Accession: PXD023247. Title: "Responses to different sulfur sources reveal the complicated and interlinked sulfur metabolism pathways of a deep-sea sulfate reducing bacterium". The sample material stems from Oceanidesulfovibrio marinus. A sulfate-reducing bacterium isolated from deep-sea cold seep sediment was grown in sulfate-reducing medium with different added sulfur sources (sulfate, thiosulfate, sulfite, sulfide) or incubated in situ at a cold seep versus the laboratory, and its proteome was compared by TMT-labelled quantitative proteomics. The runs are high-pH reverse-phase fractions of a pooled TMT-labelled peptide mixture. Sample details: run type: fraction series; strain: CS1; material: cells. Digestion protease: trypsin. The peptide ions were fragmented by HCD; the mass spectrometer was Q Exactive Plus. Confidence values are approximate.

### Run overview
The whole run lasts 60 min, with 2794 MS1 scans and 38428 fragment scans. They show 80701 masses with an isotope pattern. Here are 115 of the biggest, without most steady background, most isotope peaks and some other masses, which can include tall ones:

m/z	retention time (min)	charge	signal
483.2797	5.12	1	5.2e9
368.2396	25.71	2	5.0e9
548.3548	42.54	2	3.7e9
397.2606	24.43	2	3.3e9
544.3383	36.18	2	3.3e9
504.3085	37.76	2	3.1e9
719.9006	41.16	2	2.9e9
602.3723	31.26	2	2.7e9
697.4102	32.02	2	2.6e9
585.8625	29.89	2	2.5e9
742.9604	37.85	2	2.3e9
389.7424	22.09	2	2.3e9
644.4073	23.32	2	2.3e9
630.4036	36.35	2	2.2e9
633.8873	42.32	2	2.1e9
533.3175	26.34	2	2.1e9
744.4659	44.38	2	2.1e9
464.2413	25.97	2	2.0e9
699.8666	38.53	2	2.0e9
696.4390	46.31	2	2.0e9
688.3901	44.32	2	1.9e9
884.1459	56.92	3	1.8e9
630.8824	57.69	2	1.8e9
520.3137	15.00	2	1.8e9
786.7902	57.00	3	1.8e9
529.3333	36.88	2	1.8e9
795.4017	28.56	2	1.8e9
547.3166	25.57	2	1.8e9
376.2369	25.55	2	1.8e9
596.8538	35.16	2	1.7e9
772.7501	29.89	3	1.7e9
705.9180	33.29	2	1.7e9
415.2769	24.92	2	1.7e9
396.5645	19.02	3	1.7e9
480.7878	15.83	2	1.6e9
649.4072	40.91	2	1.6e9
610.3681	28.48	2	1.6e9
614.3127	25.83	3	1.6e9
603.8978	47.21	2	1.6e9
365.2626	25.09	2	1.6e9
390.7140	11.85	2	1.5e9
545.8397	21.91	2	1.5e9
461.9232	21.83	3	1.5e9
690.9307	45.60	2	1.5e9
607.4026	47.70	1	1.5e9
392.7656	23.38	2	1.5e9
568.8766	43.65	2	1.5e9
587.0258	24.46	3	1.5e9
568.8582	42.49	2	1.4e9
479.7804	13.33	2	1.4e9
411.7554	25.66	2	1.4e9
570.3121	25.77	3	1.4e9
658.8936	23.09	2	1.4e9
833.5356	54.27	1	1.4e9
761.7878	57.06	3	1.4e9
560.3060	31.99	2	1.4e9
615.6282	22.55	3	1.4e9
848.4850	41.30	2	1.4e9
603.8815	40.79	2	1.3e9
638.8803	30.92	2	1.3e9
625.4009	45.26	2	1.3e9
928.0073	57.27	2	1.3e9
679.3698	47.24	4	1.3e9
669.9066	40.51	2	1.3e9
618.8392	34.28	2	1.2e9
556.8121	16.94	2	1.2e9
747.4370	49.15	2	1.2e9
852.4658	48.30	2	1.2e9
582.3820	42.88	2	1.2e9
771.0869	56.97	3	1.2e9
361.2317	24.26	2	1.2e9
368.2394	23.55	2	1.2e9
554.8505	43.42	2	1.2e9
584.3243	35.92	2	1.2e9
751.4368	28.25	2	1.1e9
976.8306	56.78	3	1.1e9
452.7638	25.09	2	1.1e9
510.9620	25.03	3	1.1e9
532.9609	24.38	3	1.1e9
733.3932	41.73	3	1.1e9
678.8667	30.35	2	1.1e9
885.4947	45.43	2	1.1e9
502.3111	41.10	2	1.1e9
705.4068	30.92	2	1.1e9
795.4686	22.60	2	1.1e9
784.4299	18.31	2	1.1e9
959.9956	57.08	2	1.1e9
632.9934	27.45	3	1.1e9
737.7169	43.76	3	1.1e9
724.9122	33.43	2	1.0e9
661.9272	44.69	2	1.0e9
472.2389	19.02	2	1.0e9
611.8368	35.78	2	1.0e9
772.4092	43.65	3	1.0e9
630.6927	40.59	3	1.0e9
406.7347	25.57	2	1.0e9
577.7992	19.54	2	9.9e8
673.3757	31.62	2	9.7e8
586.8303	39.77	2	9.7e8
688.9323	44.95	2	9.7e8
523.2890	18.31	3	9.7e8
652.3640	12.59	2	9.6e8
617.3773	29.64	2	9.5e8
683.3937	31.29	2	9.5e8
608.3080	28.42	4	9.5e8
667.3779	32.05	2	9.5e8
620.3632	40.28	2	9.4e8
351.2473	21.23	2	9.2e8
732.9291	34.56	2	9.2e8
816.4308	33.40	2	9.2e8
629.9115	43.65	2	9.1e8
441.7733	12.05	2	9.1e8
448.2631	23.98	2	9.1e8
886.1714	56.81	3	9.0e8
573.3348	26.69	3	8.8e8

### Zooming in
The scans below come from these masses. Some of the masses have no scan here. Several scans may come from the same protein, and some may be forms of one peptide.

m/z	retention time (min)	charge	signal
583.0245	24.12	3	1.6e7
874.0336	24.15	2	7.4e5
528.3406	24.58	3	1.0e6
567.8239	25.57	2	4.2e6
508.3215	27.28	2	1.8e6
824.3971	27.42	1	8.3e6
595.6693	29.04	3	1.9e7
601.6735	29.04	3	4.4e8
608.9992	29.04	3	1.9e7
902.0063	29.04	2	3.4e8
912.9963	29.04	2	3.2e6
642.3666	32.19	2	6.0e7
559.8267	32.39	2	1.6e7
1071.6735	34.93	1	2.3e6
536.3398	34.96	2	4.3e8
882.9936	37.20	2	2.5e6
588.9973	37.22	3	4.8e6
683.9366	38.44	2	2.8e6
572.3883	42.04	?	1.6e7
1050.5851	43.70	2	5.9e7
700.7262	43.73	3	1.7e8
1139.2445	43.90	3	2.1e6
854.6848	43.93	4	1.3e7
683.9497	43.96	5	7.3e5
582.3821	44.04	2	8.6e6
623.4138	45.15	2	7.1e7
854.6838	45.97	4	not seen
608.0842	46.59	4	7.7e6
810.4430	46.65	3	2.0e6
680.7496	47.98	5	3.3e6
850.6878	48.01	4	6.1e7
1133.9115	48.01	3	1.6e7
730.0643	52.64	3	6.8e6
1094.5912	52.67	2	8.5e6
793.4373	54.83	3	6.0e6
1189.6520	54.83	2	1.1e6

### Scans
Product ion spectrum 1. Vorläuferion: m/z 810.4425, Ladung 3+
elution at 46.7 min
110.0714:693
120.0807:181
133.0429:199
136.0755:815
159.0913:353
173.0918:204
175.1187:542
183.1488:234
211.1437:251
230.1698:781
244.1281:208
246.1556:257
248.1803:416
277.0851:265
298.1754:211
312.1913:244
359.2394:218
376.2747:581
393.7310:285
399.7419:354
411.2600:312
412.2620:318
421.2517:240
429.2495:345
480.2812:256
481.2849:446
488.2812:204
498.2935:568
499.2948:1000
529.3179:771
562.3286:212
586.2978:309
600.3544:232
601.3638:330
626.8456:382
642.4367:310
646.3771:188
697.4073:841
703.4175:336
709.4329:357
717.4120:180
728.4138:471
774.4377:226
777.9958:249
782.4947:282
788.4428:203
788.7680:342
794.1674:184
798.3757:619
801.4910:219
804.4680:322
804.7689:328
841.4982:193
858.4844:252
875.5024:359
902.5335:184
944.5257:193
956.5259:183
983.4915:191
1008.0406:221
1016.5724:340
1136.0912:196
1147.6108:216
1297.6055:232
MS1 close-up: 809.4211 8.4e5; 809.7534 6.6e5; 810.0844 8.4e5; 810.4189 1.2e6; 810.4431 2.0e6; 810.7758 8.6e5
Top hit: [+229.1629]-NLVEYLTDELPDEHRK[+229.1629] 90%
Source protein: histidine kinase (E8L03_17935, A0ABX6NJ47)
Annotation: 110.0714 is immonium H, 136.0755 is immonium Y, 230.1698 is tag ion, 376.2747 is y1+, 399.7419 is y4++, 562.3286 is y7++, 626.8456 is y8++, 804.7689 is parent-NH3+++, 944.5257 is b6-NH3+

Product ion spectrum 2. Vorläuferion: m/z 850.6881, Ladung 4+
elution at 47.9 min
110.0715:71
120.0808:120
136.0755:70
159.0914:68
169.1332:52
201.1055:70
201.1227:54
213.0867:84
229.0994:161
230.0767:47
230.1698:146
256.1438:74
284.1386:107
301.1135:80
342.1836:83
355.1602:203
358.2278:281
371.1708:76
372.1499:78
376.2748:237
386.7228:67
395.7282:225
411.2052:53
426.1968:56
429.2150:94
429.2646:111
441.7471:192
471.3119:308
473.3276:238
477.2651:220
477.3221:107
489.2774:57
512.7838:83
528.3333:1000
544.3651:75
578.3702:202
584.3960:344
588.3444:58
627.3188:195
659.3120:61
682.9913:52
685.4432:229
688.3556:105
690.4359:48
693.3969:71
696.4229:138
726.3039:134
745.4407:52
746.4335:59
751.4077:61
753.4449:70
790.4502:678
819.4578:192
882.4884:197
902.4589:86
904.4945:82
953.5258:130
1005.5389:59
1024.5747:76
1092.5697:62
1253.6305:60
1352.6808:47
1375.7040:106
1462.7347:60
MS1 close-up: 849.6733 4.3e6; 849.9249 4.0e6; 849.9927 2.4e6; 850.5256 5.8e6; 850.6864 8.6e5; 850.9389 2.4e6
Top hit: [+229.1629]-QAVPAGEAANDLETPMISPWSTNPDTTK[+229.1629] 99%
Source protein: ABC transporter substrate-binding protein (DQK91_13695, A0A6P1ZF97)
Annotation: 159.0914 is immonium W, 201.1055 is internal PM-CO, 201.1227 is internal IS, 213.0867 is internal PD, 229.0994 is internal PM, 230.0767 is internal ND, 230.1698 is tag ion, 256.1438 is internal PW-CO, 284.1386 is internal PW, 301.1135 is internal AND, 342.1836 is internal PMI, 355.1602 is internal PAGE, 358.2278 is b1+, 371.1708 is internal SPW, 372.1499 is internal AAND, 376.2748 is y1+, 386.7228 is y5-H2O++, 395.7282 is y5++, 426.1968 is internal PAGEA, 429.2150 is internal PMIS, 429.2646 is b2+, 477.3221 is y2+, 528.3333 is b3+, 578.3702 is y3+, 688.3556 is y10++, 693.3969 is y4+, 696.4229 is b5+, 753.4449 is b6+, 790.4502 is y5+, 882.4884 is b7+, 902.4589 is y14++, 904.4945 is y6+, 953.5258 is b8+, 1005.5389 is y7+, 1092.5697 is y8+, 1253.6305 is b11+, 1375.7040 is y10+, 1462.7347 is y11+

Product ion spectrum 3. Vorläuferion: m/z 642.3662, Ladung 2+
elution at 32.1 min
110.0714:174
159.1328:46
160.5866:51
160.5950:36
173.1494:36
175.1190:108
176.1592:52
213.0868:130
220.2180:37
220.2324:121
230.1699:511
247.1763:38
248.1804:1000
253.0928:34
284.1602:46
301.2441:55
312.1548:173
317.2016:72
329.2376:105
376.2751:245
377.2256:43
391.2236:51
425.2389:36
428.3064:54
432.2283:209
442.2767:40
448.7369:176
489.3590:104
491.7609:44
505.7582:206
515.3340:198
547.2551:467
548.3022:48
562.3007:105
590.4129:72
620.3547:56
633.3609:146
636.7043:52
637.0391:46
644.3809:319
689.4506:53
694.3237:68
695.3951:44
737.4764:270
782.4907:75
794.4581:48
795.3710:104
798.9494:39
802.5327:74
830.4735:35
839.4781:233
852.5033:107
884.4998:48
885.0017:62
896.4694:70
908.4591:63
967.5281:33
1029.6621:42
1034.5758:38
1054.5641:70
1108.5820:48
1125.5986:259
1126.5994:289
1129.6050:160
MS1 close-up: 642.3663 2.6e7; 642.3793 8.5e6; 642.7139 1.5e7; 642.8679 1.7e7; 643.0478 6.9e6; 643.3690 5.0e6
Top hit: [+229.1629]-SDDFTLK[+229.1629] 99%
Source protein: histidine kinase (E8L03_17935, A0ABX6NJ47)
Annotation: 230.1699 is tag ion, 317.2016 is b1+, 376.2751 is y1+, 432.2283 is b2+, 489.3590 is y2+, 547.2551 is b3+, 633.3609 is parent-H2O++, 694.3237 is b4+, 737.4764 is y4+, 795.3710 is b5+, 852.5033 is y5+, 908.4591 is b6+, 967.5281 is y6+

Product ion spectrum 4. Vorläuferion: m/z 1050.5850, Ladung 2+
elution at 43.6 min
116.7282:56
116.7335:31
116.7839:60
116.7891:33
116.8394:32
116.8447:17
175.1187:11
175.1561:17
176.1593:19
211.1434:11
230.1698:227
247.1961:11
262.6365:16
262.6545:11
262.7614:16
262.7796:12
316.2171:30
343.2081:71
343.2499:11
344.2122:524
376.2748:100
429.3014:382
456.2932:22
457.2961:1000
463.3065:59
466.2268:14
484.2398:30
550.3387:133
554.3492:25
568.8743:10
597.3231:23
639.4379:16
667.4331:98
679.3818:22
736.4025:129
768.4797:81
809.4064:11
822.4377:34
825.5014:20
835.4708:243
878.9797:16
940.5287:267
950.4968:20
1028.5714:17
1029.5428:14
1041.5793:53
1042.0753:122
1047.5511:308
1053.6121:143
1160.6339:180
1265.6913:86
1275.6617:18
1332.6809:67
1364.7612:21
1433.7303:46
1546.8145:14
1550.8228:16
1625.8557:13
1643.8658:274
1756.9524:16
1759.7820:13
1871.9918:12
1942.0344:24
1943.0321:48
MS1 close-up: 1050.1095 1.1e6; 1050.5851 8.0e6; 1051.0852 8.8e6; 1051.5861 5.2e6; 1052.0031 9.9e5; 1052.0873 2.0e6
Top hit: [+229.1629]-NIPLTGDIPDVGESSK[+229.1629] 99%
Source protein: ABC transporter substrate-binding protein (DQK91_13695, A0A6P1ZF97)
Annotation: 211.1434 is internal IP, 230.1698 is tag ion, 316.2171 is a1+, 344.2122 is b1+, 376.2748 is y1+, 429.3014 is a2+, 457.2961 is b2+, 463.3065 is y2+, 484.2398 is internal PLTGD, 550.3387 is y3+, 554.3492 is b3+, 597.3231 is internal PLTGDI, 639.4379 is a4+, 667.4331 is b4+, 679.3818 is y4+, 736.4025 is y5+, 768.4797 is b5+, 822.4377 is y14++, 825.5014 is b6+, 835.4708 is y6+, 878.9797 is y15++, 940.5287 is b7+, 950.4968 is y7+, 1029.5428 is y8-H2O+, 1041.5793 is parent-H2O++, 1042.0753 is parent-NH3++, 1047.5511 is y8+, 1053.6121 is b8+, 1160.6339 is y9+, 1265.6913 is b10+, 1275.6617 is y10+, 1332.6809 is y11+, 1364.7612 is b11+, 1433.7303 is y12+, 1546.8145 is y13+, 1550.8228 is b13+, 1625.8557 is y14-H2O+, 1643.8658 is y14+, 1756.9524 is y15+

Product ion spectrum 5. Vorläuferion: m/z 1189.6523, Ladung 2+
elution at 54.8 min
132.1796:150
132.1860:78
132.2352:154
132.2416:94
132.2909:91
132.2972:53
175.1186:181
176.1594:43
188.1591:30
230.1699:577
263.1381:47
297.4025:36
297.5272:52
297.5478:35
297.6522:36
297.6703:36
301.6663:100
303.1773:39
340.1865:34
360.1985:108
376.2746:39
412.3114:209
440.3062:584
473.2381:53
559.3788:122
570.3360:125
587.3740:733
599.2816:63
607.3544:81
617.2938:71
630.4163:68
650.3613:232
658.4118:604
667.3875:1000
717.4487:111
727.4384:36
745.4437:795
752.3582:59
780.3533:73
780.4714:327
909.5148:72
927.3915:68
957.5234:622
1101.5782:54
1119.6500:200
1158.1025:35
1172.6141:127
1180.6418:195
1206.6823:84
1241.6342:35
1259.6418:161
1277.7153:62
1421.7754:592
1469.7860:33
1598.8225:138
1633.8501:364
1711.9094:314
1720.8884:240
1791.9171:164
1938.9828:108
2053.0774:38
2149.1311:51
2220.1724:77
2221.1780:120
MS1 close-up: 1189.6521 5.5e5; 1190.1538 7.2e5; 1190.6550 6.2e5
Top hit: [+229.1629]-PLFASPDGSASPIELPPLGQR 99%
Source protein: histidine kinase (E8L03_17935, A0ABX6NJ47)
Annotation: 175.1186 is y1+, 230.1699 is tag ion, 303.1773 is y2+, 340.1865 is internal PIE, 360.1985 is y3+, 412.3114 is a2+, 440.3062 is b2+, 559.3788 is a3+, 570.3360 is y5+, 587.3740 is b3+, 630.4163 is a4+, 650.3613 is y6-NH3+, 658.4118 is b4+, 667.3875 is y6+, 717.4487 is a5+, 727.4384 is b5-H2O+, 745.4437 is b5+, 780.4714 is y7+, 909.5148 is y8+, 957.5234 is b7+, 1101.5782 is b9+, 1119.6500 is y10+, 1172.6141 is b10+, 1180.6418 is parent-H2O++, 1206.6823 is y11+, 1241.6342 is b11-H2O+, 1259.6418 is b11+, 1277.7153 is y12+, 1421.7754 is y14+, 1469.7860 is b13+, 1598.8225 is b14+, 1633.8501 is y16+, 1711.9094 is b15+, 1720.8884 is y17+, 1791.9171 is y18+, 1938.9828 is y19+

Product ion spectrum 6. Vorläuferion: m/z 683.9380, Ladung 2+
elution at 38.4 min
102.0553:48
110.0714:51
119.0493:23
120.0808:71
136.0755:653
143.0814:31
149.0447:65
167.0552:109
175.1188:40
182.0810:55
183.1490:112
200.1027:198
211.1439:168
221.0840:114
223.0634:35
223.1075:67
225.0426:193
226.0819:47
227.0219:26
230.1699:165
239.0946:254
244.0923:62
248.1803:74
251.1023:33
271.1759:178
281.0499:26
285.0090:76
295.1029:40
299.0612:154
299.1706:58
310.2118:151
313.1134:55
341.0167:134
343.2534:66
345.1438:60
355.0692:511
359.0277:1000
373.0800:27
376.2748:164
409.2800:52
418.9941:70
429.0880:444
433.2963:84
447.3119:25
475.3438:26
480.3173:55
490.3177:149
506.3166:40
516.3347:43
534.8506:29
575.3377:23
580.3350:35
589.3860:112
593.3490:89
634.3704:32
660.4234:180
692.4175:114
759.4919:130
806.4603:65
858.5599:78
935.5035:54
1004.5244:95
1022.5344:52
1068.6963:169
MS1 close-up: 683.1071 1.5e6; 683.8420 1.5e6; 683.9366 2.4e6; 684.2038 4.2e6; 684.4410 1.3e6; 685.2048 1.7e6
Top hit: AAGVPIVVAVNK[+229.1629] 99%
Source protein: Translation initiation factor IF-2 (infB, A0A6P1ZGM7)
Annotation: 143.0814 is b2+, 200.1027 is b3+, 230.1699 is tag ion, 271.1759 is a4+, 299.1706 is b4+, 376.2748 is y1+, 490.3177 is y2+, 534.8506 is y8++, 589.3860 is y3+, 660.4234 is y4+, 759.4919 is y5+, 858.5599 is y6+, 1068.6963 is y8+

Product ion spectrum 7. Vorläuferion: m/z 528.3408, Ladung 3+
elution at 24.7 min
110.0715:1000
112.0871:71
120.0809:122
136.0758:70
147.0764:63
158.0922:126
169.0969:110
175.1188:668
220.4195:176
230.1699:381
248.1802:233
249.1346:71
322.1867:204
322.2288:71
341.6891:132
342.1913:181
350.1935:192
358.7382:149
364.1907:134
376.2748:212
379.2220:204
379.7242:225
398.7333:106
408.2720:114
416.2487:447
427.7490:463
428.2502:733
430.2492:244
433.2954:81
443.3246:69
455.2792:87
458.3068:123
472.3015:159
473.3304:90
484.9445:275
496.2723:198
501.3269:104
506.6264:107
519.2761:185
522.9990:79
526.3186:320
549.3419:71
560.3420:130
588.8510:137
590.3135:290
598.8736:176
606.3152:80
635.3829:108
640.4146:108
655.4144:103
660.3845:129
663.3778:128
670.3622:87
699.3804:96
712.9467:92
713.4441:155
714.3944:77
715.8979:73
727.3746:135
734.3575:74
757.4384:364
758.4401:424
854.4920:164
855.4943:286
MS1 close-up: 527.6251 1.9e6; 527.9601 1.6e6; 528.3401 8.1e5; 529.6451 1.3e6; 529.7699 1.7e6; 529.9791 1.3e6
Top hit: [+229.1629]-K[+229.1629]EVQPGVIVR 90%
Source protein: Translation initiation factor IF-2 (infB, A0A6P1ZGM7)
Annotation: 112.0871 is immonium R-NH3, 158.0922 is y1-NH3+, 175.1188 is y1+, 230.1699 is tag ion, 358.7382 is b2++, 408.2720 is b3++, 472.3015 is b4++, 549.3419 is b6++, 598.8736 is b7++, 640.4146 is y6+, 655.4144 is b8++
Looks chimeric with: [+229.1629]-AM[+15.9949]AAHPPAMLVAR (3+), giving 458.3068 is y4+, 519.2761 is b3+, 590.3135 is b4+, 660.3845 is y6+, 727.3746 is b5+, 757.4384 is y7+, 854.4920 is y8+

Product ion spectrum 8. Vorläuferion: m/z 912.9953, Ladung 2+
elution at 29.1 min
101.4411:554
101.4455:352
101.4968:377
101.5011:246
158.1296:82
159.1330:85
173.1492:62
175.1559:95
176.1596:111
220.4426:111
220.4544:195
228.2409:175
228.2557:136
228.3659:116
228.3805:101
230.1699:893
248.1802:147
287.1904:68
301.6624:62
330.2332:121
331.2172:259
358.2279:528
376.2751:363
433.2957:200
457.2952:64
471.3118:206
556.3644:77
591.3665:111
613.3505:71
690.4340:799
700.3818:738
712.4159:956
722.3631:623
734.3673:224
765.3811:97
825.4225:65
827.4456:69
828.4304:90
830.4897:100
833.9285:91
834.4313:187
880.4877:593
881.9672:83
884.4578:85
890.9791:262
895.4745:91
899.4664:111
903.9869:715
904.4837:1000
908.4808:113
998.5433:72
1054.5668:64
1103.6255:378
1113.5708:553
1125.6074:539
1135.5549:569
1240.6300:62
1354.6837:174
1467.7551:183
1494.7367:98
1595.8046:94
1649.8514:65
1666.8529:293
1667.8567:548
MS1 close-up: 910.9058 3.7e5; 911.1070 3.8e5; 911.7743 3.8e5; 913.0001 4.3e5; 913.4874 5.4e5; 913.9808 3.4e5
Top hit: [+229.1629]-QINDAGGIDVGGTK[+229.1629] with a sodium ion in place of a proton (+21.982 Da) (unlocalised) 90%
Source protein: ABC transporter substrate-binding protein (DQK91_13695, A0A6P1ZF97)
Annotation: 230.1699 is tag ion, 330.2332 is a1+, 358.2279 is b1+, 376.2751 is y1+, 471.3118 is b2+, 591.3665 is y4+, 690.4340 is y5+, 700.3818 is b4+, 827.4456 is y6+, 828.4304 is b6+, 903.9869 is parent-H2O++, 904.4837 is parent-NH3++, 998.5433 is b8+, 1054.5668 is y9+, 1125.6074 is y10+, 1135.5549 is b9+, 1240.6300 is y11+, 1354.6837 is y12+, 1467.7551 is y13+

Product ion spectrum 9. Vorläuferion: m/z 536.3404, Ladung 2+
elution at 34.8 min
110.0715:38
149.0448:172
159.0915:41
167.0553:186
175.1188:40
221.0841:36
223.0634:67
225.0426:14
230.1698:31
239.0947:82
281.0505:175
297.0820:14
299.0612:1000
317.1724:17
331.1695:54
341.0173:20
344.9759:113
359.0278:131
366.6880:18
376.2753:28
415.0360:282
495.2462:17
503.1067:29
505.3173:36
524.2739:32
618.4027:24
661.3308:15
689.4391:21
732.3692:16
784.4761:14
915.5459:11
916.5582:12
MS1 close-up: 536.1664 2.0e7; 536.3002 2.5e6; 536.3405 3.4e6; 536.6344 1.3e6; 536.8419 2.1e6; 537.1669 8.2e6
Top hit: [+229.1629]-ELIQALR 90%
Source protein: Translation initiation factor IF-2 (infB, A0A6P1ZGM7)
Annotation: 175.1188 is y1+, 230.1698 is tag ion, 784.4761 is b5+
Looks chimeric with: [+229.1629]-YMHAWAIEK[+229.1629] (3+), giving 376.2753 is y1+, 505.3173 is y2+, 524.2739 is b2+, 618.4027 is y3+, 661.3308 is b3+, 689.4391 is y4+, 732.3692 is b4+

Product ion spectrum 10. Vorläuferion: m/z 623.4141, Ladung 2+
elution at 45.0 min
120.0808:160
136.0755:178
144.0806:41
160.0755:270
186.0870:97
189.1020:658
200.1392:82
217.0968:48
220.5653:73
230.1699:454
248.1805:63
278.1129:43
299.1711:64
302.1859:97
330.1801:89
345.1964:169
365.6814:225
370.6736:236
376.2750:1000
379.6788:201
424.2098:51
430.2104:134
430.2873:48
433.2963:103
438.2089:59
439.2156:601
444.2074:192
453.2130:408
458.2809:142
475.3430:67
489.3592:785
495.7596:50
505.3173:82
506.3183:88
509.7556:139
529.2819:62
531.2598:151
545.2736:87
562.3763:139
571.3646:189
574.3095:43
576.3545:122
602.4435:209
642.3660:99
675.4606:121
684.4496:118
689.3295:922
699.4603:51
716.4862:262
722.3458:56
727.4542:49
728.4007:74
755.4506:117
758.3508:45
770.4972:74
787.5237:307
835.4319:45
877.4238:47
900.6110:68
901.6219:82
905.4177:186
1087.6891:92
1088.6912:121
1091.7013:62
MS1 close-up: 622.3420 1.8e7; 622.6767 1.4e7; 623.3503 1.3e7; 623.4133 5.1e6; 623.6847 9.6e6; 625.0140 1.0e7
Top hit: [+229.1629]-DLLLSVK[+229.1629] 85% / none of these 15%
Source protein: histidine kinase (E8L03_17935, A0ABX6NJ47)
Annotation: 230.1699 is tag ion, 345.1964 is b1+, 376.2750 is y1+, 430.2873 is a2+, 458.2809 is b2+, 475.3430 is y2+, 562.3763 is y3+, 571.3646 is b3+, 675.4606 is y4+, 684.4496 is b4+, 901.6219 is y6+

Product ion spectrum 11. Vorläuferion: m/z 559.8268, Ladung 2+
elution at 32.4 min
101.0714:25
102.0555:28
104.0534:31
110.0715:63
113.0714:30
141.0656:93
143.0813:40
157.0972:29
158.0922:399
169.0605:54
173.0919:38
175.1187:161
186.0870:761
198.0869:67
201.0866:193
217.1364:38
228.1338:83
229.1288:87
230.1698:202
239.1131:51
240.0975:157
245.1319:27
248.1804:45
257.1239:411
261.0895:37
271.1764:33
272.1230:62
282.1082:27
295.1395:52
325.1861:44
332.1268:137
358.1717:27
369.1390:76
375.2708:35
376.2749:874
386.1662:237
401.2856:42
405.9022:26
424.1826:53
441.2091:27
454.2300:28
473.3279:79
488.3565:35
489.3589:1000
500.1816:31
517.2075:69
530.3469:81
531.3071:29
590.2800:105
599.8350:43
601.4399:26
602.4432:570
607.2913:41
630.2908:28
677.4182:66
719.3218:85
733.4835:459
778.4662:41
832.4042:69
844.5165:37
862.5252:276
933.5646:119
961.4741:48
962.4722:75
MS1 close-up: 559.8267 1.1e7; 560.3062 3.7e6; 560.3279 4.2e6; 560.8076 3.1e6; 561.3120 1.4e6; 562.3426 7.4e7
Top hit: NAAEMLLK[+229.1629] 99%
Source protein: ABC transporter substrate-binding protein (DQK91_13695, A0A6P1ZF97)
Annotation: 102.0555 is immonium E, 104.0534 is immonium M, 143.0813 is internal AA, 158.0922 is a2+, 169.0605 is b2-NH3+, 173.0919 is internal AE-CO, 186.0870 is b2+, 201.0866 is internal AE, 217.1364 is internal ML-CO, 229.1288 is a3+, 230.1698 is tag ion, 239.1131 is b3-H2O+, 240.0975 is b3-NH3+, 245.1319 is internal ML, 257.1239 is b3+, 261.0895 is internal EM, 272.1230 is internal AAE, 332.1268 is internal AEM, 358.1717 is a4+, 369.1390 is b4-NH3+, 376.2749 is y1+, 386.1662 is b4+, 489.3589 is y2+, 500.1816 is b5-NH3+, 517.2075 is b5+, 602.4432 is y3+, 630.2908 is b6+, 733.4835 is y4+, 844.5165 is y5-H2O+, 862.5252 is y5+, 933.5646 is y6+

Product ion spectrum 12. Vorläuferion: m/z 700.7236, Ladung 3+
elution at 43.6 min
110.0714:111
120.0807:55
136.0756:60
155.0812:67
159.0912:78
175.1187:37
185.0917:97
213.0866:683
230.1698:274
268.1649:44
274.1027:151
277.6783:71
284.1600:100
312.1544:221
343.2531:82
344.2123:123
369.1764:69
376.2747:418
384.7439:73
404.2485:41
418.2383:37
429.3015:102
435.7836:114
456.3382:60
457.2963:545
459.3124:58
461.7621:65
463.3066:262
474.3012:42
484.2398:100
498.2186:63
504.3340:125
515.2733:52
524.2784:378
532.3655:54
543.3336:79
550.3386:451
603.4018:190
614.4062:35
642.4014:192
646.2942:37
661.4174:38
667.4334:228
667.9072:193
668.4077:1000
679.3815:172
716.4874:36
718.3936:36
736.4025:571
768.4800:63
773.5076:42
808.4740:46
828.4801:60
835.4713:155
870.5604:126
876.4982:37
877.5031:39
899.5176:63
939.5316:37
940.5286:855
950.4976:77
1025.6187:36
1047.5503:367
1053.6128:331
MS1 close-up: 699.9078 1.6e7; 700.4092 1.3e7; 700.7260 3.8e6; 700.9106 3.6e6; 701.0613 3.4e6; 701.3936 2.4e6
The same neutral mass as scan 4, at another charge and at about the same time. Recurring here: that scan's y1+, y2+, y3+, y4+, y5+, y6+, y7+ and y8+.
Top hit: [+229.1629]-NIPLTGDIPDVGESSK[+229.1629] 99%
Source protein: ABC transporter substrate-binding protein (DQK91_13695, A0A6P1ZF97)
Annotation: 185.0917 is internal PD-CO, 213.0866 is internal PD, 230.1698 is tag ion, 274.1027 is internal TGD, 312.1544 is internal PDV, 344.2123 is b1+, 369.1764 is internal PDVG, 376.2747 is y1+, 418.2383 is y6++, 429.3015 is a2+, 457.2963 is b2+, 463.3066 is y2+, 484.2398 is internal PLTGD, 498.2186 is internal PDVGE, 515.2733 is y8-H2O++, 524.2784 is y8++, 550.3386 is y3+, 667.4334 is b4+, 679.3815 is y4+, 718.3936 is y5-H2O+, 736.4025 is y5+, 768.4800 is b5+, 808.4740 is b6-NH3+, 835.4713 is y6+, 940.5286 is b7+, 950.4976 is y7+, 1025.6187 is a8+, 1047.5503 is y8+, 1053.6128 is b8+

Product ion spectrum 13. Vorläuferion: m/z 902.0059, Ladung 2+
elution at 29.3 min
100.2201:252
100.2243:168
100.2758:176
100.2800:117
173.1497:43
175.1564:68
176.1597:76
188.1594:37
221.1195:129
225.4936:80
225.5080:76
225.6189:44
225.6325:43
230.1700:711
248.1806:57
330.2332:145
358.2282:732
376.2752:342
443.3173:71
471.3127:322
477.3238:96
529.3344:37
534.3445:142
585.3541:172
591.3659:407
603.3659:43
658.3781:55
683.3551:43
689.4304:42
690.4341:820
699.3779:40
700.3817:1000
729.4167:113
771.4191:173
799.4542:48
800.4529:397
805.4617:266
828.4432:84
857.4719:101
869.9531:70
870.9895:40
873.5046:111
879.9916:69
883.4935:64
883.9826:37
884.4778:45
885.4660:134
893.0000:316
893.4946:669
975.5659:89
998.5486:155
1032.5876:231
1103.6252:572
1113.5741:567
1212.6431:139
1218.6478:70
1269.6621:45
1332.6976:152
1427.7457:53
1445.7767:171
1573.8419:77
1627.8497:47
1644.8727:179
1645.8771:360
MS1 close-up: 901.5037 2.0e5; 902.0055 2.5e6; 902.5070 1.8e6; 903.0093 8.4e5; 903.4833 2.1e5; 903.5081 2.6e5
Compared with scan 8, this peptide measures about 21.98 Da lighter. Shared peaks include that scan's b1+, b2+, b4+, b6+, b8+, y1+, y4+ and y5+. Shifted by that mass: that scan's b9+ to 1113.5741, y6+ to 805.4617, y9+ to 1032.5876, y10+ to 1103.6252, y11+ to 1218.6478.
Top hit: [+229.1629]-QINDAGGIDVGGTK[+229.1629] 99%
Source protein: ABC transporter substrate-binding protein (DQK91_13695, A0A6P1ZF97)
Annotation: 230.1700 is tag ion, 330.2332 is a1+, 358.2282 is b1+, 376.2752 is y1+, 443.3173 is a2+, 471.3127 is b2+, 477.3238 is y2+, 534.3445 is y3+, 585.3541 is b3+, 591.3659 is y4+, 683.3551 is b4-NH3+, 690.4341 is y5+, 700.3817 is b4+, 771.4191 is b5+, 805.4617 is y6+, 828.4432 is b6+, 857.4719 is a7+, 885.4660 is b7+, 893.0000 is parent-H2O++, 893.4946 is parent-NH3++, 975.5659 is y8+, 998.5486 is b8+, 1032.5876 is y9+, 1103.6252 is y10+, 1113.5741 is b9+, 1212.6431 is b10+, 1218.6478 is y11+, 1269.6621 is b11+, 1332.6976 is y12+, 1445.7767 is y13+

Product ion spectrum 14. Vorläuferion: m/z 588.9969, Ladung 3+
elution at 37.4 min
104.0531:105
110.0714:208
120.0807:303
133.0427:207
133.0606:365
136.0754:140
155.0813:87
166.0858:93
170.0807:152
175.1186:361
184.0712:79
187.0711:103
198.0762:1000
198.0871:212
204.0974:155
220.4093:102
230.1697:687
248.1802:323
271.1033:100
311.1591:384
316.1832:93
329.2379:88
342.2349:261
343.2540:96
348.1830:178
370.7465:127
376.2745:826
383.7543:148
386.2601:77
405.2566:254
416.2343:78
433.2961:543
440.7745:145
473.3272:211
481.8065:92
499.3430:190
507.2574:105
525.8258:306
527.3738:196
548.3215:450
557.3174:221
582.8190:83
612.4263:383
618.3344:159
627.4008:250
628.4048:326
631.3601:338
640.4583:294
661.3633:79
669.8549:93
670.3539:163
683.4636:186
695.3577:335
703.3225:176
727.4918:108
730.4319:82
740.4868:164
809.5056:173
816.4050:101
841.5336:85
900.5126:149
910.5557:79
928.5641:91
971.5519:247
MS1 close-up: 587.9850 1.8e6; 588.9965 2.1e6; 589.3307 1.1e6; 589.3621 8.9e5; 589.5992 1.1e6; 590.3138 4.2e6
Top hit: [+229.1629]-VGIIAGC[+57.0215]AVM[+15.9949]DGK[+229.1629] 99%
Source protein: Translation initiation factor IF-2 (infB, A0A6P1ZGM7)
Annotation: 104.0531 is immonium M, 133.0427 is immonium C(cam), 230.1697 is tag ion, 316.1832 is y4-CH4SO++, 329.2379 is b1+, 348.1830 is y4++, 376.2745 is y1+, 386.2601 is b2+, 433.2961 is y2+, 499.3430 is b3+, 548.3215 is y3+, 612.4263 is b4+, 631.3601 is y4-CH4SO+, 683.4636 is b5+, 695.3577 is y4+, 730.4319 is y5-CH4SO+, 740.4868 is b6+, 900.5126 is b7+, 971.5519 is b8+

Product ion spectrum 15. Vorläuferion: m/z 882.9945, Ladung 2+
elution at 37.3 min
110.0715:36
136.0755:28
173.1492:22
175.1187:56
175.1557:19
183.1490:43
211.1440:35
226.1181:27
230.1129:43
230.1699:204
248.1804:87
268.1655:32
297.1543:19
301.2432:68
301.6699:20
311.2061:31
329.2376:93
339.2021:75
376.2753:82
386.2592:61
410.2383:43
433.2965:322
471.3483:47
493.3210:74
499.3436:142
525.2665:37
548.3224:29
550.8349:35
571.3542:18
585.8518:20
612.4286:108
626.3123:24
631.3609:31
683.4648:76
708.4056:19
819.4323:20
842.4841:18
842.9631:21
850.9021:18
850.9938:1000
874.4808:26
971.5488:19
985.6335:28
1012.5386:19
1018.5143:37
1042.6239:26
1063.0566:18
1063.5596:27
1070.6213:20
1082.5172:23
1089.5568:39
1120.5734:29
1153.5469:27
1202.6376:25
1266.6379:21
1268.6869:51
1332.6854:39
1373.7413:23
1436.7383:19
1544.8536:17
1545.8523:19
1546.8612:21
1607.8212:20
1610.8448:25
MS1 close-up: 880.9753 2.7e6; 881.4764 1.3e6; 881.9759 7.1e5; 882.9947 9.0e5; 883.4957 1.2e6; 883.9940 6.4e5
Same neutral mass as scan 14, in a different charge state and at about the same time. Recurring here: scan 14's b2+, b3+, b4+, b5+, b8+, y1+, y2+ and y3+.
Top hit: [+229.1629]-VGIIAGC[+57.0215]AVM[+15.9949]DGK[+229.1629] 99%
Source protein: Translation initiation factor IF-2 (infB, A0A6P1ZGM7)
Annotation: 230.1699 is tag ion, 301.2432 is a1+, 329.2376 is b1+, 376.2753 is y1+, 386.2592 is b2+, 433.2965 is y2+, 471.3483 is a3+, 499.3436 is b3+, 548.3224 is y3+, 612.4286 is b4+, 631.3609 is y4-CH4SO+, 683.4648 is b5+, 850.9938 is parent-CH4SO++, 874.4808 is parent-NH3++, 971.5488 is b8+, 1018.5143 is y8-CH4SO+, 1042.6239 is a9+, 1070.6213 is b9+, 1082.5172 is y8+, 1089.5568 is y9-CH4SO+, 1153.5469 is y9+, 1202.6376 is y10-CH4SO+, 1266.6379 is y10+, 1268.6869 is b11-CH4SO+, 1332.6854 is b11+, 1436.7383 is y12+

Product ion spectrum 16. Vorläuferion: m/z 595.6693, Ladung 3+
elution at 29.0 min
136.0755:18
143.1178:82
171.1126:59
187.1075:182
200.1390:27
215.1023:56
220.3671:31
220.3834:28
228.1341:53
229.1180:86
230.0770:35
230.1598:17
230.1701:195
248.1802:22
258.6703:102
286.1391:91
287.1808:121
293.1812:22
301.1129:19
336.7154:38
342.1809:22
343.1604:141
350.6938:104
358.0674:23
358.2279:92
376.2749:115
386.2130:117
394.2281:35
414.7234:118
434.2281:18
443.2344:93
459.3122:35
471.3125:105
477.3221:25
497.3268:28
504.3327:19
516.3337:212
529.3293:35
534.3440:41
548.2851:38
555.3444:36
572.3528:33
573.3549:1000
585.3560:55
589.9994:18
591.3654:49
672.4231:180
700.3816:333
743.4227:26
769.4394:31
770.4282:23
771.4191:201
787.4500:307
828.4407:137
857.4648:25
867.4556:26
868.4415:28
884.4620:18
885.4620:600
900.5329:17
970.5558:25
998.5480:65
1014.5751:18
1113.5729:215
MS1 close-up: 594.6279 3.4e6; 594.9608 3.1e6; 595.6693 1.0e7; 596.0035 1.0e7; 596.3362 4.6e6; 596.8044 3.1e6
Top hit: unidentified

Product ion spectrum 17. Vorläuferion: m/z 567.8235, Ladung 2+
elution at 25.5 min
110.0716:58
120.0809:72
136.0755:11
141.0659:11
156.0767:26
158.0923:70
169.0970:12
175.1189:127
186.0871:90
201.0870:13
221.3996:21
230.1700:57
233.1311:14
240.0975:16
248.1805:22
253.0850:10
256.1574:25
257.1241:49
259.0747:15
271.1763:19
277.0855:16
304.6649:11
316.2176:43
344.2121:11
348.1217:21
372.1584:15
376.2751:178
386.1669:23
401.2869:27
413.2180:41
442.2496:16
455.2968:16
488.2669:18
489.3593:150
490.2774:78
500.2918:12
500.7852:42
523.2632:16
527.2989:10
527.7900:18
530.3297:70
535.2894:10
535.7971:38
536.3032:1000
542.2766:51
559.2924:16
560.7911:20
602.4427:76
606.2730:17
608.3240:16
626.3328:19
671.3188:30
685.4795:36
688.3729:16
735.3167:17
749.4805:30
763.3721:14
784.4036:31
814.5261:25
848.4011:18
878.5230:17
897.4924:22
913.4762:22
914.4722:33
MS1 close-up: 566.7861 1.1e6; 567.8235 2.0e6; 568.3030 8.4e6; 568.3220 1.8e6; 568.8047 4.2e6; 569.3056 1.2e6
Relative to scan 11, this peptide measures about 15.99 Da heavier. The peaks in common include scan 11's b2+, b3+, b4+, y1+, y2+ and y3+. Shifted by that mass: scan 11's y4+ to 749.4805, y5+ to 878.5230.
Top hit: NAAEM[+15.9949]LLK[+229.1629] 99%
Source protein: ABC transporter substrate-binding protein (DQK91_13695, A0A6P1ZF97)
Annotation: 158.0923 is a2+, 186.0871 is b2+, 230.1700 is tag ion, 240.0975 is b3-NH3+, 257.1241 is b3+, 348.1217 is internal AEM[+15.9949], 376.2751 is y1+, 386.1669 is b4+, 489.3593 is y2+, 602.4427 is y3+, 685.4795 is y4-CH4SO+, 749.4805 is y4+, 814.5261 is y5-CH4SO+, 878.5230 is y5+

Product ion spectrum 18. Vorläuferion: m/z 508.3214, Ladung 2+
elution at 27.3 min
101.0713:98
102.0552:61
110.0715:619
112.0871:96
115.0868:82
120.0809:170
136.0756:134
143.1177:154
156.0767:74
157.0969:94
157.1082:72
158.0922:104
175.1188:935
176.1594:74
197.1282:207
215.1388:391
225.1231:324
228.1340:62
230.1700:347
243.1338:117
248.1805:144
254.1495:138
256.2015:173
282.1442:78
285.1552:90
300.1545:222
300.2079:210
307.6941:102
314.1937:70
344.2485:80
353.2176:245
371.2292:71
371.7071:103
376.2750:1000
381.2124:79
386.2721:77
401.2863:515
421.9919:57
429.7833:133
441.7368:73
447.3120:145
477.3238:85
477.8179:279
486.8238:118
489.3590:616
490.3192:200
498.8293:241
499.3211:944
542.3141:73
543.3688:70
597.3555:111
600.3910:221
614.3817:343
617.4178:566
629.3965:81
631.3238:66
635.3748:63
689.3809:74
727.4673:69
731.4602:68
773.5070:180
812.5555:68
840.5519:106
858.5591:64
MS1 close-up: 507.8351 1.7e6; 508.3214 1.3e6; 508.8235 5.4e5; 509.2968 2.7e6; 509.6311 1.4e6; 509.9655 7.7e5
Top hit: ELGVQIK[+229.1629] 98%
Source protein: Translation initiation factor IF-2 (infB, A0A6P1ZGM7)
Annotation: 101.0713 is immonium Q, 102.0552 is a1+, 215.1388 is a2+, 225.1231 is b2-H2O+, 230.1700 is tag ion, 243.1338 is b2+, 282.1442 is b3-H2O+, 285.1552 is internal GVQ, 300.1545 is b3+, 376.2750 is y1+, 381.2124 is b4-H2O+, 489.3590 is y2+, 600.3910 is y3-NH3+, 617.4178 is y3+, 773.5070 is y5+

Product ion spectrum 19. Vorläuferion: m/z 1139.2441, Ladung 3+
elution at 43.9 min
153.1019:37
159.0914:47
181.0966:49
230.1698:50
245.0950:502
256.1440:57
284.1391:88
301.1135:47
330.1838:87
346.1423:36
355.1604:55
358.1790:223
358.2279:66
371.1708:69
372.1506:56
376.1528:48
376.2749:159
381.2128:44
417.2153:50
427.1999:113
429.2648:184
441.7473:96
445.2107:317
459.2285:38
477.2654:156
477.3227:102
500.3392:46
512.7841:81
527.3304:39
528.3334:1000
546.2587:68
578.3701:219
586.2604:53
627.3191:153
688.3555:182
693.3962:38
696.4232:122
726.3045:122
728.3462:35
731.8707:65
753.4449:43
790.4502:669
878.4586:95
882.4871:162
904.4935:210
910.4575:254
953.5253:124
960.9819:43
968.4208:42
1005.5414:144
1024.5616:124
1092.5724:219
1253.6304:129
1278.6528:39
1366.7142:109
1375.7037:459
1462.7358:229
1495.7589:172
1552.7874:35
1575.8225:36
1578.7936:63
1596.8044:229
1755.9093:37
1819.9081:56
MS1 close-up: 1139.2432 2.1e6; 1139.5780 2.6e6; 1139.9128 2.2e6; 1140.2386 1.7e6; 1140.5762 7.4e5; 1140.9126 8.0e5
Against scan 2, this peptide measures about 15.99 Da heavier. The peaks in common include scan 2's y4+, y5+, y6+, y7+, y8+, y10+, y10++ and y11+. Moved by the same mass, divided by the ion's charge: that scan's y14++ to 910.4575.
Top hit: [+229.1629]-QAVPAGEAANDLETPM[+15.9949]ISPWSTNPDTTK[+229.1629] 99%
Source protein: ABC transporter substrate-binding protein (DQK91_13695, A0A6P1ZF97)
Annotation: 159.0914 is immonium W, 230.1698 is tag ion, 245.0950 is internal PM[+15.9949], 256.1440 is internal PW-CO, 284.1391 is internal PW, 301.1135 is internal AND, 346.1423 is internal TPM[+15.9949], 355.1604 is internal PAGE, 358.1790 is internal PM[+15.9949]I, 358.2279 is b1+, 371.1708 is internal SPW, 372.1506 is internal AAND, 376.2749 is y1+, 429.2648 is b2+, 445.2107 is internal PM[+15.9949]IS, 459.2285 is internal TPM[+15.9949]I, 477.3227 is y2+, 500.3392 is a3+, 528.3334 is b3+, 578.3701 is y3+, 586.2604 is internal PWSTN, 688.3555 is y10++, 693.3962 is y4+, 696.4232 is b5+, 728.3462 is internal PM[+15.9949]ISPW, 731.8707 is y11++, 753.4449 is b6+, 790.4502 is y5+, 878.4586 is y14-CH4SO++, 882.4871 is b7+, 904.4935 is y6+, 910.4575 is y14++, 953.5253 is b8+, 960.9819 is y15++, 1005.5414 is y7+, 1024.5616 is b9+, 1092.5724 is y8+, 1253.6304 is b11+, 1278.6528 is y9+, 1366.7142 is b12+, 1375.7037 is y10+, 1462.7358 is y11+, 1495.7589 is b13+, 1575.8225 is y12+, 1578.7936 is b14-H2O+, 1596.8044 is b14+, 1755.9093 is y14-CH4SO+, 1819.9081 is y14+

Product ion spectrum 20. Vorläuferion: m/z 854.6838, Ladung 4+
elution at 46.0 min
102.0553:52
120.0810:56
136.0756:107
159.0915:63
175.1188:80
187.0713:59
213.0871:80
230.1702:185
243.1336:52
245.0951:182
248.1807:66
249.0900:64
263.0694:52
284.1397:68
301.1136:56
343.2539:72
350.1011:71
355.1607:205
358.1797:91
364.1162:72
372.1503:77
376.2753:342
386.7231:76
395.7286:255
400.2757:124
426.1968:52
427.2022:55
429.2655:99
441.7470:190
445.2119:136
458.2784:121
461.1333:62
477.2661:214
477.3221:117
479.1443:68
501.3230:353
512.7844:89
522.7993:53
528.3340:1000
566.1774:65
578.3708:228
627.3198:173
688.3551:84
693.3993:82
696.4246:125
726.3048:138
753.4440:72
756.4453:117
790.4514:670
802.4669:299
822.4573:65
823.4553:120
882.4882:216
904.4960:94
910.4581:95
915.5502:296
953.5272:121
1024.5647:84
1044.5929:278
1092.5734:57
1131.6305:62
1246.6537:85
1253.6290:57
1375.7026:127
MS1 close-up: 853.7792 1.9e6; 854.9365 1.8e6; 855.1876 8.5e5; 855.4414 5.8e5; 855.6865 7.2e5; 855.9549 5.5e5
Same neutral mass as scan 19, at another charge, but 2 min later. Shared peaks include scan 19's y3+, y4+, y5+, y6+, y8+, y10+, y10++ and y14++.
Top hit: [+229.1629]-QAVPAGEAANDLETPM[+15.9949]ISPWSTNPDTTK[+229.1629] 99%
Source protein: ABC transporter substrate-binding protein (DQK91_13695, A0A6P1ZF97)
Annotation: 102.0553 is immonium E, 159.0915 is immonium W, 187.0713 is internal GE, 213.0871 is internal PD, 230.1702 is tag ion, 243.1336 is internal LE, 245.0951 is internal PM[+15.9949], 284.1397 is internal PW, 301.1136 is internal AND, 355.1607 is internal PAGE, 358.1797 is internal PM[+15.9949]I, 372.1503 is internal AAND, 376.2753 is y1+, 386.7231 is y5-H2O++, 395.7286 is y5++, 426.1968 is internal PAGEA, 429.2655 is b2+, 445.2119 is internal PM[+15.9949]IS, 477.3221 is y2+, 528.3340 is b3+, 578.3708 is y3+, 688.3551 is y10++, 693.3993 is y4+, 696.4246 is b5+, 753.4440 is b6+, 790.4514 is y5+, 882.4882 is b7+, 904.4960 is y6+, 910.4581 is y14++, 953.5272 is b8+, 1024.5647 is b9+, 1092.5734 is y8+, 1253.6290 is b11+, 1375.7026 is y10+

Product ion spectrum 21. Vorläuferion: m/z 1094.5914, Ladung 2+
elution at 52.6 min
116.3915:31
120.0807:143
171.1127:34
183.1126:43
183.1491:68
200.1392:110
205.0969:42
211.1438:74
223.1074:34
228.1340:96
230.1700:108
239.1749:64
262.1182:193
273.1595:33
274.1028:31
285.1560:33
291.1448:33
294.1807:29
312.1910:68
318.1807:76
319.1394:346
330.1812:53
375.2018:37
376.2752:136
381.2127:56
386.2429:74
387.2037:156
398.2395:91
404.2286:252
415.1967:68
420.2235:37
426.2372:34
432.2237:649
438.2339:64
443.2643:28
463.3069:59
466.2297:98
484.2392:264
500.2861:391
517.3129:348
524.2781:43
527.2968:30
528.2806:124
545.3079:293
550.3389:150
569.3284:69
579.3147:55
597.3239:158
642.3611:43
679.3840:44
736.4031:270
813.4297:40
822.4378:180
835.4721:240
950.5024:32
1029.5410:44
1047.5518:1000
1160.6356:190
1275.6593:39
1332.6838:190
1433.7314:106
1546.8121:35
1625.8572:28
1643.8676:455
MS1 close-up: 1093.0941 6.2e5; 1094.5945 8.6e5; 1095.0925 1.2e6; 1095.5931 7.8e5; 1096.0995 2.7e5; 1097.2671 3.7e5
Relative to scan 4, this peptide measures about 88.01 Da heavier. The peaks in common include that scan's y8+, y9+, y10+, y11+, y12+, y13+, y14+ and y14++. Moved by the same mass: that scan's b1+ to 432.2237 (b4+ here), b2+ to 545.3079 (b5+ here), b3+ to 642.3611 (b6+ here).
Top hit: IGFNIPLTGDIPDVGESSK[+229.1629] 99%
Source protein: ABC transporter substrate-binding protein (DQK91_13695, A0A6P1ZF97)
Annotation: 120.0807 is immonium F, 171.1127 is b2+, 183.1491 is internal IP-CO, 200.1392 is internal NI-CO, 205.0969 is internal GF, 211.1438 is internal IP, 228.1340 is internal NI, 230.1700 is tag ion, 262.1182 is internal FN, 274.1028 is internal TGD, 294.1807 is internal PLT-H2O, 312.1910 is internal PLT, 318.1807 is b3+, 319.1394 is internal GFN, 375.2018 is internal FNI, 376.2752 is y1+, 404.2286 is a4+, 415.1967 is b4-NH3+, 432.2237 is b4+, 463.3069 is y2+, 484.2392 is internal PLTGD, 517.3129 is a5+, 527.2968 is b5-H2O+, 528.2806 is b5-NH3+, 545.3079 is b5+, 550.3389 is y3+, 597.3239 is internal PLTGDI, 642.3611 is b6+, 679.3840 is y4+, 736.4031 is y5+, 813.4297 is y14-H2O++, 822.4378 is y14++, 835.4721 is y6+, 950.5024 is y7+, 1029.5410 is y8-H2O+, 1047.5518 is y8+, 1160.6356 is y9+, 1275.6593 is y10+, 1332.6838 is y11+, 1433.7314 is y12+, 1546.8121 is y13+, 1625.8572 is y14-H2O+, 1643.8676 is y14+

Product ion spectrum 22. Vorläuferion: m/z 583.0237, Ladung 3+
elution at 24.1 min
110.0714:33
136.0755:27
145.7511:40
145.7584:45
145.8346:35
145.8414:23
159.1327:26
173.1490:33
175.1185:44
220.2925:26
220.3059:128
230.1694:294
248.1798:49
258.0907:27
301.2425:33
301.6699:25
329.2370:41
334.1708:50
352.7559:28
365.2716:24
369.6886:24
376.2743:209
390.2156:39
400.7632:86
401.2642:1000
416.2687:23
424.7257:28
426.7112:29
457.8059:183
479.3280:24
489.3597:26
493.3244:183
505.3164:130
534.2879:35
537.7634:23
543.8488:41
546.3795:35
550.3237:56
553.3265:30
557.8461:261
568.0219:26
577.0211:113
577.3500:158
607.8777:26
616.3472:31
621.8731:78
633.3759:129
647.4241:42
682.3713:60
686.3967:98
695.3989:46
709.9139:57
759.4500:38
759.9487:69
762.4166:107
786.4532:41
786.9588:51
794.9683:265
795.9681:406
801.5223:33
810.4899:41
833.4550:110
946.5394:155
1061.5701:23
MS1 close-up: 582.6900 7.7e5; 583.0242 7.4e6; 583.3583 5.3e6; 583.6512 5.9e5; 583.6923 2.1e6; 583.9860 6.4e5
Top hit: [+229.1629]-VK[+229.1629]DIAEQEK[+229.1629] 99%
Source protein: Translation initiation factor IF-2 (infB, A0A6P1ZGM7)
Annotation: 230.1694 is tag ion, 301.2425 is a1+, 329.2370 is b1+, 376.2743 is y1+, 401.2642 is b3++, 457.8059 is b4++, 493.3244 is b5++, 505.3164 is y2+, 557.8461 is b6++, 577.0211 is parent-H2O+++, 577.3500 is parent-NH3+++, 616.3472 is y3-NH3+, 621.8731 is b7++, 633.3759 is y3+, 686.3967 is b8++, 709.9139 is y8++, 762.4166 is y4+, 801.5223 is b3+, 833.4550 is y5+, 946.5394 is y6+, 1061.5701 is y7+

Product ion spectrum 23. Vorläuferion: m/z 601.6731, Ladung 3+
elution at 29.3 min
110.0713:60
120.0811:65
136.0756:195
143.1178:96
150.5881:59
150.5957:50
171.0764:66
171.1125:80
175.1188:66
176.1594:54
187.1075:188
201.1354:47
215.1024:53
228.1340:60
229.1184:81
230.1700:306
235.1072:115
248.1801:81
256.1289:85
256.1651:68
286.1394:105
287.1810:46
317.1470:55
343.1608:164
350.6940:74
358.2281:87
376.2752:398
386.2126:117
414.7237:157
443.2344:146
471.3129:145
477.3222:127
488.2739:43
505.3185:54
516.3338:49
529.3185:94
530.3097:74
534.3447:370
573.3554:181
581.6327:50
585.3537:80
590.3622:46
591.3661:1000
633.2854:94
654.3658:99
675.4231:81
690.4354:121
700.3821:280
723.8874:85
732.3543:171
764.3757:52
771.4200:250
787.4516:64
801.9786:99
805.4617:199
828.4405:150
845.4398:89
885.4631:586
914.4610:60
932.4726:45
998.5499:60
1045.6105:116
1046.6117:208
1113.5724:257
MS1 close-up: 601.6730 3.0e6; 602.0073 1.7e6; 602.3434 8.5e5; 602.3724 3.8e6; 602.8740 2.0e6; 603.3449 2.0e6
Same neutral mass as scan 13, in a different charge state and at about the same time. Recurring here: scan 13's b8+, b9+, y1+, y2+, y3+, y4+, y5+ and y6+.
Top hit: [+229.1629]-QINDAGGIDVGGTK[+229.1629] 99%
Source protein: ABC transporter substrate-binding protein (DQK91_13695, A0A6P1ZF97)
Annotation: 143.1178 is internal GI-CO, 171.1125 is internal GI, 187.1075 is internal DV-CO, 215.1024 is internal DV, 228.1340 is internal IN, 229.1184 is internal ID, 230.1700 is tag ion, 286.1394 is internal GID, 287.1810 is y4-H2O++, 343.1608 is internal IND, 358.2281 is b1+, 376.2752 is y1+, 471.3129 is b2+, 477.3222 is y2+, 516.3338 is y3-H2O+, 534.3447 is y3+, 573.3554 is y4-H2O+, 585.3537 is b3+, 591.3661 is y4+, 690.4354 is y5+, 700.3821 is b4+, 771.4200 is b5+, 787.4516 is y6-H2O+, 805.4617 is y6+, 828.4405 is b6+, 885.4631 is b7+, 998.5499 is b8+, 1113.5724 is b9+

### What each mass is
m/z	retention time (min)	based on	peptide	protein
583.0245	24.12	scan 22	[+229.1629]-VK[+229.1629]DIAEQEK[+229.1629]	infB
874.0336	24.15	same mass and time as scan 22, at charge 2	[+229.1629]-VK[+229.1629]DIAEQEK[+229.1629]	infB
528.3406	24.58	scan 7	[+229.1629]-K[+229.1629]EVQPGVIVR	infB
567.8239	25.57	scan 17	NAAEM[+15.9949]LLK[+229.1629]	ABC transporter substrate-binding protein (A0A6P1ZF97)
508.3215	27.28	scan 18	ELGVQIK[+229.1629]	infB
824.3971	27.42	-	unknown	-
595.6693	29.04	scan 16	unknown	-
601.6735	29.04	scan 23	[+229.1629]-QINDAGGIDVGGTK[+229.1629]	ABC transporter substrate-binding protein (A0A6P1ZF97)
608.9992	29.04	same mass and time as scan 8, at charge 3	[+229.1629]-QINDAGGIDVGGTK[+229.1629] with a sodium ion in place of a proton (+21.982 Da) (unlocalised)	ABC transporter substrate-binding protein (A0A6P1ZF97)
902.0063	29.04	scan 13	[+229.1629]-QINDAGGIDVGGTK[+229.1629]	ABC transporter substrate-binding protein (A0A6P1ZF97)
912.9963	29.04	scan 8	[+229.1629]-QINDAGGIDVGGTK[+229.1629] and a sodium ion in place of a proton (+21.982 Da), position not fixed by the fragments	ABC transporter substrate-binding protein (A0A6P1ZF97)
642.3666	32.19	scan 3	[+229.1629]-SDDFTLK[+229.1629]	histidine kinase (A0ABX6NJ47)
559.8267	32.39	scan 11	NAAEMLLK[+229.1629]	ABC transporter substrate-binding protein (A0A6P1ZF97)
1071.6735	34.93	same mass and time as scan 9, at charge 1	[+229.1629]-ELIQALR	infB
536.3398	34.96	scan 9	[+229.1629]-ELIQALR	infB
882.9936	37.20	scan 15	[+229.1629]-VGIIAGC[+57.0215]AVM[+15.9949]DGK[+229.1629]	infB
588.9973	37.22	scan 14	[+229.1629]-VGIIAGC[+57.0215]AVM[+15.9949]DGK[+229.1629]	infB
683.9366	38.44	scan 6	AAGVPIVVAVNK[+229.1629]	infB
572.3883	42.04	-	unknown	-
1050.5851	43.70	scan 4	[+229.1629]-NIPLTGDIPDVGESSK[+229.1629]	ABC transporter substrate-binding protein (A0A6P1ZF97)
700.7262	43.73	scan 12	[+229.1629]-NIPLTGDIPDVGESSK[+229.1629]	ABC transporter substrate-binding protein (A0A6P1ZF97)
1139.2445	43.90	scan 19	[+229.1629]-QAVPAGEAANDLETPM[+15.9949]ISPWSTNPDTTK[+229.1629]	ABC transporter substrate-binding protein (A0A6P1ZF97)
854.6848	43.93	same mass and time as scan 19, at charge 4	[+229.1629]-QAVPAGEAANDLETPM[+15.9949]ISPWSTNPDTTK[+229.1629]	ABC transporter substrate-binding protein (A0A6P1ZF97)
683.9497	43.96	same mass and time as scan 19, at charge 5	[+229.1629]-QAVPAGEAANDLETPM[+15.9949]ISPWSTNPDTTK[+229.1629]	ABC transporter substrate-binding protein (A0A6P1ZF97)
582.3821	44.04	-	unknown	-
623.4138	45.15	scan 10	[+229.1629]-DLLLSVK[+229.1629]	histidine kinase (A0ABX6NJ47)
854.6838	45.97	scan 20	[+229.1629]-QAVPAGEAANDLETPM[+15.9949]ISPWSTNPDTTK[+229.1629]	ABC transporter substrate-binding protein (A0A6P1ZF97)
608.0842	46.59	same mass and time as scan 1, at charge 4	[+229.1629]-NLVEYLTDELPDEHRK[+229.1629]	histidine kinase (A0ABX6NJ47)
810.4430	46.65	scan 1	[+229.1629]-NLVEYLTDELPDEHRK[+229.1629]	histidine kinase (A0ABX6NJ47)
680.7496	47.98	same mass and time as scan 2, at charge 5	[+229.1629]-QAVPAGEAANDLETPMISPWSTNPDTTK[+229.1629]	ABC transporter substrate-binding protein (A0A6P1ZF97)
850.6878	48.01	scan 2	[+229.1629]-QAVPAGEAANDLETPMISPWSTNPDTTK[+229.1629]	ABC transporter substrate-binding protein (A0A6P1ZF97)
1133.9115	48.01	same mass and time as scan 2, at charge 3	[+229.1629]-QAVPAGEAANDLETPMISPWSTNPDTTK[+229.1629]	ABC transporter substrate-binding protein (A0A6P1ZF97)
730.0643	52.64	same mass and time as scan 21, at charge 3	IGFNIPLTGDIPDVGESSK[+229.1629]	ABC transporter substrate-binding protein (A0A6P1ZF97)
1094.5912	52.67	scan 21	IGFNIPLTGDIPDVGESSK[+229.1629]	ABC transporter substrate-binding protein (A0A6P1ZF97)
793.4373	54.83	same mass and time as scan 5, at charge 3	[+229.1629]-PLFASPDGSASPIELPPLGQR	histidine kinase (A0ABX6NJ47)
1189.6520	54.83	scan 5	[+229.1629]-PLFASPDGSASPIELPPLGQR	histidine kinase (A0ABX6NJ47)

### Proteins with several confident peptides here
- Scans 1, 3, 5 and 10: 4 peptides of histidine kinase (E8L03_17935, A0ABX6NJ47). These scans cover residues 2-29, 191-206 and 247-253 of its 394 residues.
- Scans 2, 4, 8, 11, 12, 13, 17, 19, 20, 21 and 23: 5 peptides of ABC transporter substrate-binding protein (DQK91_13695, A0A6P1ZF97). These scans cover residues 26-66 and 107-134 of its 385 residues.
- Scans 6, 7, 9, 14, 15, 18 and 22: 6 peptides of Translation initiation factor IF-2 (infB, A0A6P1ZGM7). These scans cover residues 18-31, 62-71, 574-585, 840-848 and 895-907 of its 976 residues.